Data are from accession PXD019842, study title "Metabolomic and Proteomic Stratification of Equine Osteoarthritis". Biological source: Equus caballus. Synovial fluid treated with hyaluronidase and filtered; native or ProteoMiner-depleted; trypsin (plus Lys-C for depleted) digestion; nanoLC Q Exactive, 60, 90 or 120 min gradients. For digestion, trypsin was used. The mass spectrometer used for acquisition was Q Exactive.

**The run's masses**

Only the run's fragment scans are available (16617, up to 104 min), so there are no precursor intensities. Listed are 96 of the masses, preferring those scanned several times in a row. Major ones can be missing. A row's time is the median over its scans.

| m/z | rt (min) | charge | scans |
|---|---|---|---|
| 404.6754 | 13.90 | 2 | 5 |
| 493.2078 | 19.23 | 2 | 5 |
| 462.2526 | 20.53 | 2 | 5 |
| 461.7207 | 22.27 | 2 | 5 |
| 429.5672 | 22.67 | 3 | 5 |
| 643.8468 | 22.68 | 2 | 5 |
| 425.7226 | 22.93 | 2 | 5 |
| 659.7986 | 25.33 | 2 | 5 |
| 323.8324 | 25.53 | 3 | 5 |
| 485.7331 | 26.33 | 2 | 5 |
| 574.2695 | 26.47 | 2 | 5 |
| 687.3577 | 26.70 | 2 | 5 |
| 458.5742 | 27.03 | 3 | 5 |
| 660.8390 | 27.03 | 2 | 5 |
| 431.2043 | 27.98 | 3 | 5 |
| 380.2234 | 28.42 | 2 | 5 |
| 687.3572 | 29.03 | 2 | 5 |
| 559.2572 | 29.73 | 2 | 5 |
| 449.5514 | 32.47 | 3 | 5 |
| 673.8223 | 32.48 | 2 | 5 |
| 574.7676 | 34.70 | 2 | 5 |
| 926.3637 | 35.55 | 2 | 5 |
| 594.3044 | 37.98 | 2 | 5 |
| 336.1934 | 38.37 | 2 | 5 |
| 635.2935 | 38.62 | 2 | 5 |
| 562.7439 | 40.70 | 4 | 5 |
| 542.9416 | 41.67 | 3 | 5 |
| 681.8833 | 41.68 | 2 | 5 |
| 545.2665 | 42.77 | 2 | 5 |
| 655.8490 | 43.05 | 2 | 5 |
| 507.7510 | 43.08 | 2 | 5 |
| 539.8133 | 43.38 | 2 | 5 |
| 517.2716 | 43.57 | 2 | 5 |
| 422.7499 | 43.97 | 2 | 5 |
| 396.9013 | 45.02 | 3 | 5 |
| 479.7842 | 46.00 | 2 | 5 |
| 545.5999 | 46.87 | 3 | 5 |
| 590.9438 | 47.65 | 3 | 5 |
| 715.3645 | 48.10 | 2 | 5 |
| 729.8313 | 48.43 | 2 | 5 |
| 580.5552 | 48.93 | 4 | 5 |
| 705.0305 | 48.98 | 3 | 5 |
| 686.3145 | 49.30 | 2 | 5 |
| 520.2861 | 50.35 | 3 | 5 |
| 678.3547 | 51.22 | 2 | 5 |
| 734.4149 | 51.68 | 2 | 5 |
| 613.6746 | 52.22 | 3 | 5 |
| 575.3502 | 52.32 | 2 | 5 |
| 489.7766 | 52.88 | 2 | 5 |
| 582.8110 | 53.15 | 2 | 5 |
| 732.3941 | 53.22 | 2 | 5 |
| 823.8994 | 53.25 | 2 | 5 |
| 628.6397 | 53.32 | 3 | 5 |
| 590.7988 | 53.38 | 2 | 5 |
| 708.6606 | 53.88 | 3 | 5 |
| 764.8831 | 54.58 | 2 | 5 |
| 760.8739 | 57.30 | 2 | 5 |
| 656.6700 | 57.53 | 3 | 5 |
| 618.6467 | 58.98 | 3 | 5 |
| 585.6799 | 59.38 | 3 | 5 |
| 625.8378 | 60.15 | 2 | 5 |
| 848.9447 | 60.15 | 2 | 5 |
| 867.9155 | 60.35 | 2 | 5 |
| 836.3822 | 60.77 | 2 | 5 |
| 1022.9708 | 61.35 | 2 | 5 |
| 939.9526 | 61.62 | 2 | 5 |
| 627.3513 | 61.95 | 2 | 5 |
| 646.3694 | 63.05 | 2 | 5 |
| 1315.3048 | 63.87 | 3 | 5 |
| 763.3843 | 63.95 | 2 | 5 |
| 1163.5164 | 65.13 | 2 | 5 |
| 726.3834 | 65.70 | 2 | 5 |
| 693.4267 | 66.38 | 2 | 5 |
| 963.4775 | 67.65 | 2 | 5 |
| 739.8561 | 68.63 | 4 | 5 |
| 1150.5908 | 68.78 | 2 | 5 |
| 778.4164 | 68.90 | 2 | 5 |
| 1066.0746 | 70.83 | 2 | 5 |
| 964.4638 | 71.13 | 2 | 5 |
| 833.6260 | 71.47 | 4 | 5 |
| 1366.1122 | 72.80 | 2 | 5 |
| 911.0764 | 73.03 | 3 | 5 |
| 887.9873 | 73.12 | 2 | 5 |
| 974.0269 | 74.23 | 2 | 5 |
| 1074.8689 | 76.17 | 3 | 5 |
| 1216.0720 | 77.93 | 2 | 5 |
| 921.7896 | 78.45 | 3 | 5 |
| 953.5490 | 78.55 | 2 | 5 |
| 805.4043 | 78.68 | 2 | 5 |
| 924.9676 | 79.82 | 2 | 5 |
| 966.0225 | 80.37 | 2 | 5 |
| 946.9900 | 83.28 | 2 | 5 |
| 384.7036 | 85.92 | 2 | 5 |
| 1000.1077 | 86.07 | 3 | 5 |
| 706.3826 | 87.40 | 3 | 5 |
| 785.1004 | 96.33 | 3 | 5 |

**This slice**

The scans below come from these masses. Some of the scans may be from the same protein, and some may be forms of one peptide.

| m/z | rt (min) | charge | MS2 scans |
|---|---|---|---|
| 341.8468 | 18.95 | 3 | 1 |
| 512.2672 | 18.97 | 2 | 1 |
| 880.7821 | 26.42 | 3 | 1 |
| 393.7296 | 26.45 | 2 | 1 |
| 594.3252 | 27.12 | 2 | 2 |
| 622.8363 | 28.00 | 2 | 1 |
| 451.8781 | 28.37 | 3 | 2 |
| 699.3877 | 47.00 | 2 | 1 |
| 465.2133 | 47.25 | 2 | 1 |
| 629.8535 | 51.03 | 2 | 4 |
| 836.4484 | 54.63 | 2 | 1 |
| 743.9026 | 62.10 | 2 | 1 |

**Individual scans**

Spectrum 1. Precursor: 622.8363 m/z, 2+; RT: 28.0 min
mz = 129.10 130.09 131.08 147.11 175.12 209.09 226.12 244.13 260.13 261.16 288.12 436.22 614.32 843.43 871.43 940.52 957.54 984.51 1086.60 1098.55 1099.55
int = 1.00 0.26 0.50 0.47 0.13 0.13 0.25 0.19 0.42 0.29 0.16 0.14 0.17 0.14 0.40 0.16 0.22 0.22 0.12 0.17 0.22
Peptide call: KDNKQE[+57.0215]AINK
Estimated confidence: more likely than not, 70%
Runners-up: none in contention
Protein: Beta-defensin (A0A3Q2HBB8), if the peptide is right
Explained peaks:
147.11	y1 +K
261.16	y2 +N
244.13	b2 +KD
614.32	b5 +NKQ
871.43	b7 +E[+57.0215]A
436.22	b7++
984.51	b8 +I
1098.55	b9 +N
129.10	y1-H2O
130.09	y1-NH3
1099.55	y9-NH3
226.12	b2-H2O
843.43	a7

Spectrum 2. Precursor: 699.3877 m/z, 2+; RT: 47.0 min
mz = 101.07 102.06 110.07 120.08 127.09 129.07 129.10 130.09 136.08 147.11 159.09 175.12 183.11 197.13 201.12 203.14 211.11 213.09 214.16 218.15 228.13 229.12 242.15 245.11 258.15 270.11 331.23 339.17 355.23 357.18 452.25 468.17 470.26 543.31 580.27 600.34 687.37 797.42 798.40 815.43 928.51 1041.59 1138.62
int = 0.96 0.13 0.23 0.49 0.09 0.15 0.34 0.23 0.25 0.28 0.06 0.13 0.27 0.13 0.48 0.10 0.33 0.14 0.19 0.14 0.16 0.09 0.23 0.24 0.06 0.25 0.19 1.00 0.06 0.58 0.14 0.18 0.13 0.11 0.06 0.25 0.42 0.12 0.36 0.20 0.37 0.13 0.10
Peptide call: EVQLIQSGPE[+57.0215]LK
Estimated confidence: more likely than not, 70%
Runners-up: none in contention
Protein: Ig-like domain-containing protein (A0A3Q2H306), if the peptide is right
Explained peaks:
147.11	y1 +K
543.31	y4 +PE[+57.0215]L
600.34	y5 +G
687.37	y6 +S
815.43	y7 +Q
928.51	y8 +I
1041.59	y9 +L
229.12	b2 +EV
357.18	b3 +Q
470.26	b4 +L
129.10	y1-H2O
130.09	y1-NH3
797.42	y7-H2O
798.40	y7-NH3
211.11	b2-H2O
339.17	b3-H2O
452.25	b4-H2O
102.06	a1
201.12	a2
214.16	int(QL-CO)
228.13	int(VQ)
242.15	int(QL)
355.23	int(QLI)
101.07	Imm-Q

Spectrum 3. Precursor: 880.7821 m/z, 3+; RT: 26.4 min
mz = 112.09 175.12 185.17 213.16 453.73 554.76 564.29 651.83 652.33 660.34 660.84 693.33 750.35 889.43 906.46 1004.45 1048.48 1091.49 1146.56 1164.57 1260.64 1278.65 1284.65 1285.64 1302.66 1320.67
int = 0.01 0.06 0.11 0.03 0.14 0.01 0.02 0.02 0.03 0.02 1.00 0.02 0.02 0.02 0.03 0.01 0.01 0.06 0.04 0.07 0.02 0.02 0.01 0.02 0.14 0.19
Peptide call: unassigned

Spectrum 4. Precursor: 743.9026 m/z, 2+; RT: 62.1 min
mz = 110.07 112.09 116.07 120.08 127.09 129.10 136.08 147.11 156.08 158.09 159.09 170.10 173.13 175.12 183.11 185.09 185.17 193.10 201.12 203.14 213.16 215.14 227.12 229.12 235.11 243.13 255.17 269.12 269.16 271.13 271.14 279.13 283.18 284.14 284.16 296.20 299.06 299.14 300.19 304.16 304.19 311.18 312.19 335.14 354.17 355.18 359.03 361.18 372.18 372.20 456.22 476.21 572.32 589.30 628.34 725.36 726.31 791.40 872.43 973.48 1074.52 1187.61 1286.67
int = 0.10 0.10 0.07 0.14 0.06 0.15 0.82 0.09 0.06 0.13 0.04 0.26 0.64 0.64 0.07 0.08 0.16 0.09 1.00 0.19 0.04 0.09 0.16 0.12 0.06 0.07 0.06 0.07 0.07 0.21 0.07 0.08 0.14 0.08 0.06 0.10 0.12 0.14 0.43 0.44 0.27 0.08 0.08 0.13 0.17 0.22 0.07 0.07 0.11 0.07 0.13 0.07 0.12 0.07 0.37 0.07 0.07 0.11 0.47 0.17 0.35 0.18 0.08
Peptide call: SIVLTTPWIGDER
Estimated confidence: almost certain, 99%
Runners-up: none in contention
Protein: HHIP like 2 (HHIPL2, F6TAH8)
Explained peaks:
175.12	y1 +R
304.16	y2 +E
476.21	y4 +GD
589.30	y5 +I
872.43	y7 +PW
973.48	y8 +T
1074.52	y9 +T
1187.61	y10 +L
1286.67	y11 +V
201.12	b2 +SI
300.19	b3 +V
158.09	y1-NH3
183.11	b2-H2O
173.13	a2
185.17	int(IV-CO)
213.16	int(IV)
215.14	int(LT)
284.14	int(PW)
112.09	Imm-R-NH3
159.09	Imm-W

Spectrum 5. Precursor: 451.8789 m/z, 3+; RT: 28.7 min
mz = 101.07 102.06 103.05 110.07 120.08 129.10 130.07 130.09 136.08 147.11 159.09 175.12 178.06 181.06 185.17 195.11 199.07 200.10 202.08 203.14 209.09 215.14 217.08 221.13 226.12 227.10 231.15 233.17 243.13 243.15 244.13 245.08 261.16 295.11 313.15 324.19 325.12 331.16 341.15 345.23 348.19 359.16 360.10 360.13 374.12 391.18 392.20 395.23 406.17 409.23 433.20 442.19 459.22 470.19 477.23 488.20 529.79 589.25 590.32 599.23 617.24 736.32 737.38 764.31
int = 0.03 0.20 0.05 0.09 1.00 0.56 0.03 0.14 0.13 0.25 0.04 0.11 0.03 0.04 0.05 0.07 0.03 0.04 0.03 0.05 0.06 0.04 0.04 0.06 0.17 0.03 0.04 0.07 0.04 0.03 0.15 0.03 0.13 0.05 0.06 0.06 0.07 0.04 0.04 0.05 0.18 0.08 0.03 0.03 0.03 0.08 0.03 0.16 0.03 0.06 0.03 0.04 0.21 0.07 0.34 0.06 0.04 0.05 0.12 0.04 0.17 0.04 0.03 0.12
Peptide call: KDDEEFIESNK
Estimated confidence: almost certain, 99%
Runners-up: none in contention
Protein: Ceruloplasmin (CP, F6PQ46)
Explained peaks:
147.11	y1 +K
261.16	y2 +N
348.19	y3 +S
477.23	y4 +E
590.32	y5 +I
737.38	y6 +F
244.13	b2 +KD
359.16	b3 +D
488.20	b4 +E
617.24	b5 +E
764.31	b6 +F
129.10	y1-H2O
130.09	y1-NH3
243.15	y2-H2O
459.22	y4-H2O
226.12	b2-H2O
227.10	b2-NH3
341.15	b3-H2O
470.19	b4-H2O
599.23	b5-H2O
331.16	a3
589.25	a5
736.32	a6
199.07	int(ES-H2O)
202.08	int(SN)
215.14	int(IE-CO)
217.08	int(ES)
243.13	int(IE)
245.08	int(DE)
360.10	int(DDE)
374.12	int(DEE)
102.06	Imm-E
120.08	Imm-F

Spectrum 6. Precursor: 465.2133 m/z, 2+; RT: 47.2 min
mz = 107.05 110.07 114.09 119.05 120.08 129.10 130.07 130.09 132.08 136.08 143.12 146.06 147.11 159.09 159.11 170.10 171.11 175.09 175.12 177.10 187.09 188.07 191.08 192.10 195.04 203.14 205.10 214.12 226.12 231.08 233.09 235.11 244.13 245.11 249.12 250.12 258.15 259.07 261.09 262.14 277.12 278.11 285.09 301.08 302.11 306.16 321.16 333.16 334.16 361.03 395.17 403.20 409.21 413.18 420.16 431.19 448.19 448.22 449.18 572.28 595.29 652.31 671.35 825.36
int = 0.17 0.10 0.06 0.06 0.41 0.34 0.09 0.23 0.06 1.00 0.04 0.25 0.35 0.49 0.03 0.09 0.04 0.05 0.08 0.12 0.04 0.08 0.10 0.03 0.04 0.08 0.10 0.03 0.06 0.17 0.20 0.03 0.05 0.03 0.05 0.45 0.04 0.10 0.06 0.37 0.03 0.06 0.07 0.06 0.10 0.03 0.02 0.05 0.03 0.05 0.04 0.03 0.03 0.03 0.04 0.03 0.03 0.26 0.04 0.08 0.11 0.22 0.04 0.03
Peptide call: NYGFWDK
Estimated confidence: almost certain, 99%
Runners-up: none in contention
Protein: Hyaluronan and proteoglycan link protein 1 (HAPLN1, Q28381)
Explained peaks:
147.11	y1 +K
262.14	y2 +D
448.22	y3 +W
595.29	y4 +F
652.31	y5 +G
278.11	b2 +NY
129.10	y1-H2O
130.09	y1-NH3
244.13	y2-H2O
245.11	y2-NH3
431.19	y3-NH3
261.09	b2-NH3
250.12	a2
177.10	int(GF-CO)
205.10	int(GF)
302.11	int(WD)
306.16	int(FW-CO)
334.16	int(FW)
449.18	int(FWD)
120.08	Imm-F
136.08	Imm-Y
159.09	Imm-W

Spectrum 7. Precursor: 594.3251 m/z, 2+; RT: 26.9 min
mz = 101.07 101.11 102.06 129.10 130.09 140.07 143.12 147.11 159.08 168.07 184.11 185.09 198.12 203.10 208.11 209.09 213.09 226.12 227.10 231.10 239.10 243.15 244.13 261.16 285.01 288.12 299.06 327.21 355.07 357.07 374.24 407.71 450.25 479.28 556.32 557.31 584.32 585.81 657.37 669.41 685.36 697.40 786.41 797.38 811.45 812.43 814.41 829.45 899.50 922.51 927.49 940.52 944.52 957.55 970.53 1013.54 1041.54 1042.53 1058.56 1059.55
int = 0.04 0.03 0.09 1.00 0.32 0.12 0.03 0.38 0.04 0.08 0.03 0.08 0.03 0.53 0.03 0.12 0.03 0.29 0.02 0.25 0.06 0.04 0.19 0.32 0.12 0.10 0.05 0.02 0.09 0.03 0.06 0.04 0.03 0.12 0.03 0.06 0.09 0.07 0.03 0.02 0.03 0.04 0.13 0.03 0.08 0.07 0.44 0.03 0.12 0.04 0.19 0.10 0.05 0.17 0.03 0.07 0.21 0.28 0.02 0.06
Peptide call: KDNKQEAINK
Estimated confidence: almost certain, 99%
Runners-up: none in contention
Protein: Beta-defensin (A0A3Q2HBB8)
Explained peaks:
147.11	y1 +K
261.16	y2 +N
374.24	y3 +I
944.52	y8
1059.55	y9 +D
244.13	b2 +KD
814.41	b7
407.71	b7++
927.49	b8 +I
1041.54	b9 +N
129.10	y1-H2O
130.09	y1-NH3
243.15	y2-H2O
1042.53	y9-NH3
226.12	b2-H2O
227.10	b2-NH3
797.38	b7-NH3
101.11	a1
786.41	a7
899.50	a8
1013.54	a9
585.81	precursor-NH3++
101.07	Imm-Q
102.06	Imm-E

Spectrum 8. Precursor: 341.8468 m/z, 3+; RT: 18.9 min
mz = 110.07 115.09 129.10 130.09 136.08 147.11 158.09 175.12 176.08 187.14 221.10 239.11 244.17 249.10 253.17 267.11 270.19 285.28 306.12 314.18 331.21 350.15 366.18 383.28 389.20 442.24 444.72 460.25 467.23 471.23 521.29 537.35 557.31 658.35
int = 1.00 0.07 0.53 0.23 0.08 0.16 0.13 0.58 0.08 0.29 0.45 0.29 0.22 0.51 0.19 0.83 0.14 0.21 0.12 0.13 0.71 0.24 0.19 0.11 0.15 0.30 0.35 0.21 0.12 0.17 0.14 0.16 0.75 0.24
Peptide call: VEHTPEGVR
Estimated confidence: almost certain, 99%
Runners-up: none in contention
Protein: Alpha-1,4 glucan phosphorylase (PYGB, F6ZD04)
Explained peaks:
175.12	y1 +R
331.21	y3 +GV
460.25	y4 +E
557.31	y5 +P
658.35	y6 +T
366.18	b3 +VEH
467.23	b4 +T
158.09	y1-NH3
314.18	y3-NH3
442.24	y4-H2O
389.20	y7-H2O++
221.10	int(HT-H2O)
239.11	int(HT)
249.10	int(EH-H2O)
267.11	int(EH)
110.07	Imm-H

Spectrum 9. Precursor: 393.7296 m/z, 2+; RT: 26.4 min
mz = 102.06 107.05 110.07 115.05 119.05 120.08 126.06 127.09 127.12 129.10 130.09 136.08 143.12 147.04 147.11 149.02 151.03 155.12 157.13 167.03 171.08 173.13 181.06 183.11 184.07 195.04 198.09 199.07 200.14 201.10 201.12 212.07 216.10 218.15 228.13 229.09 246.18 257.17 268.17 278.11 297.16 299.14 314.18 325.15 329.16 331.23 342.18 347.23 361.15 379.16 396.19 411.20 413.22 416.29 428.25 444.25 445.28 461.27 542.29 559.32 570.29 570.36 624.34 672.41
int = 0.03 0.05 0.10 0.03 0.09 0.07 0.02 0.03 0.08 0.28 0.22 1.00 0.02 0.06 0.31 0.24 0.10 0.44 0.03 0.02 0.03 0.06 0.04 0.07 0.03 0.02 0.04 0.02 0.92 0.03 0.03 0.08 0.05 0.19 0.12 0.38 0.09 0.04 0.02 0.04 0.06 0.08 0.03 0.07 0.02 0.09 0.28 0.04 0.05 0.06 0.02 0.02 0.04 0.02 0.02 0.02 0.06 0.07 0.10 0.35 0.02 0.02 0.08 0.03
Peptide call: [+57.0215]-GLNNLAK
Estimated confidence: highly likely, 90%
Runners-up: none in contention
Protein: Decorin (DCN, O46542)
Explained peaks:
147.11	y1 +K
218.15	y2 +A
331.23	y3 +L
445.28	y4 +N
559.32	y5 +N
672.41	y6 +L
115.05	b1 +[+57.0215]-G
228.13	b2 +L
342.18	b3 +N
129.10	y1-H2O
130.09	y1-NH3
201.12	y2-NH3
428.25	y4-NH3
542.29	y5-NH3
325.15	b3-NH3
200.14	a2
314.18	a3
413.22	int(NNLA)

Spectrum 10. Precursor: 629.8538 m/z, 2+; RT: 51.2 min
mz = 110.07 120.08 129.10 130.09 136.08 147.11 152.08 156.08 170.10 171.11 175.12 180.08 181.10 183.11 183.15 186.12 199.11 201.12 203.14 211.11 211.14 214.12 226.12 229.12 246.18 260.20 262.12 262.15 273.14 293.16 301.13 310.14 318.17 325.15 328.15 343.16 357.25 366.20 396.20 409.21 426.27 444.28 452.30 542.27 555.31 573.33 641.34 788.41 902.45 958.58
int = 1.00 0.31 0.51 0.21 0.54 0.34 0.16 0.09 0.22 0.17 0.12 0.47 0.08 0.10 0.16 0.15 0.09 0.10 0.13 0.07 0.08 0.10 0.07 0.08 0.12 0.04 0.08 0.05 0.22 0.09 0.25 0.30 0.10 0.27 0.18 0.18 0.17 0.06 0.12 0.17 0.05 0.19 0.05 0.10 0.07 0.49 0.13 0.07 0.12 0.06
Peptide call: HYLQVFNPIK
Estimated confidence: almost certain, 99%
Runners-up: none in contention
Protein: Ceruloplasmin (CP, F6PQ46)
Explained peaks:
147.11	y1 +K
260.20	y2 +I
357.25	y3 +P
958.58	y8
301.13	b2 +HY
542.27	b4 +LQ
641.34	b5 +V
788.41	b6 +F
902.45	b7 +N
129.10	y1-H2O
130.09	y1-NH3
396.20	b3-H2O
273.14	a2
183.15	int(PI-CO)
211.14	int(PI)
262.12	int(FN)
110.07	Imm-H
120.08	Imm-F
136.08	Imm-Y

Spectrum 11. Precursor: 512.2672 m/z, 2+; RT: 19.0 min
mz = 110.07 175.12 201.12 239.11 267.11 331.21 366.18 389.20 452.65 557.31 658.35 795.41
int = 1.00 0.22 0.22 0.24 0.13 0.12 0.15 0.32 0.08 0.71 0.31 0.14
The same neutral mass as scan 8, in a different charge state and at about the same time. The peaks in common include that scan's b3, y1, y3, y5 and y6.
Peptide call: VEHTPEGVR
Estimated confidence: almost certain, 99%
Runners-up: none in contention
Protein: Alpha-1,4 glucan phosphorylase (PYGB, F6ZD04)
Explained peaks:
175.12	y1 +R
331.21	y3 +GV
557.31	y5 +PE
658.35	y6 +T
795.41	y7 +H
366.18	b3 +VEH
389.20	y7-H2O++
201.12	a2
239.11	int(HT)
267.11	int(EH)
110.07	Imm-H

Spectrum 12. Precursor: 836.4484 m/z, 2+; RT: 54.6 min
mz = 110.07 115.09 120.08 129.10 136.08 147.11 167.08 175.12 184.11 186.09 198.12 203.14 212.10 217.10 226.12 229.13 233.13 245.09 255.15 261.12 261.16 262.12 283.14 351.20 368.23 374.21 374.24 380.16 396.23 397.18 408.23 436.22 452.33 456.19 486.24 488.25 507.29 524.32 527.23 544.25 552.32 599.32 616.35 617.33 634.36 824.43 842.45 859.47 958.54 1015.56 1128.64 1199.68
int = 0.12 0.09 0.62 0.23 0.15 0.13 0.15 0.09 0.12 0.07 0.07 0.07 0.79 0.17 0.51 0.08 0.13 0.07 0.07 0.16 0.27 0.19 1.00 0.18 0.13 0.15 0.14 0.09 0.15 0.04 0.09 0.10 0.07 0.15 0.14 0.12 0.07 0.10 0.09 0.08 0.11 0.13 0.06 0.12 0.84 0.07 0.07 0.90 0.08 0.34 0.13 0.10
Peptide call: FNPNAIGVPQPYLNK
Estimated confidence: almost certain, 99%
Runners-up: none in contention
Protein: Cartilage intermediate layer protein (CILP, F7C2J3)
Explained peaks:
147.11	y1 +K
261.16	y2 +N
374.24	y3 +L
634.36	y5 +PY
859.47	y7 +PQ
958.54	y8 +V
1015.56	y9 +G
1128.64	y10 +I
1199.68	y11 +A
262.12	b2 +FN
544.25	b5 +PNA
129.10	y1-H2O
617.33	y5-NH3
842.45	y7-NH3
245.09	b2-NH3
456.19	b4-NH3
527.23	b5-NH3
184.11	int(NP-CO)
186.09	int(NA)
198.12	int(PQ-CO)
212.10	int(NP)
226.12	int(PQ)
233.13	int(PY-CO)
261.12	int(PY)
283.14	int(PNA)
374.21	int(PYL)
396.23	int(PNAI)
397.18	int(NPNA)
486.24	int(PQPY)
488.25	int(PYLN)
552.32	int(PNAIGV)
599.32	int(PQPYL)
120.08	Imm-F
136.08	Imm-Y

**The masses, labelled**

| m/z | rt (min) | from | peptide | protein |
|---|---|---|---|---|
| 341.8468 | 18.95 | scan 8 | VEHTPEGVR | PYGB |
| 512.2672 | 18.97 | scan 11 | VEHTPEGVR | PYGB |
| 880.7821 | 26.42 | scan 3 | unassigned | - |
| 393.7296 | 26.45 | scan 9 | [+57.0215]-GLNNLAK | DCN |
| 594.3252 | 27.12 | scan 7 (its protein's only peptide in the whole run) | KDNKQEAINK | Beta-defensin (A0A3Q2HBB8) (rests on one peptide) |
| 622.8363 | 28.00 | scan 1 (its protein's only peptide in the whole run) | KDNKQE[+57.0215]AINK (uncertain) | Beta-defensin (A0A3Q2HBB8), if the peptide is right (rests on one peptide) |
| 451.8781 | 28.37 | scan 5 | KDDEEFIESNK | Ceruloplasmin (F6PQ46) |
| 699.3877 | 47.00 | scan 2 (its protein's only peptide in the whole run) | EVQLIQSGPE[+57.0215]LK (uncertain) | Ig-like domain-containing protein (A0A3Q2H306), if the peptide is right (rests on one peptide) |
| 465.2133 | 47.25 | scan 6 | NYGFWDK | HAPLN1 |
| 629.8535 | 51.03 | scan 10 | HYLQVFNPIK | Ceruloplasmin (F6PQ46) |
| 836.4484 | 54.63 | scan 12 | FNPNAIGVPQPYLNK | CILP |
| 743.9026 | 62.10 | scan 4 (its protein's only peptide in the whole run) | SIVLTTPWIGDER | HHIPL2 (rests on one peptide) |

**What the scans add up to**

- Scans 5 and 10: 2 peptides of Ceruloplasmin (CP, F6PQ46). These scans cover residues 901-910 and 945-955 of its 1066 residues.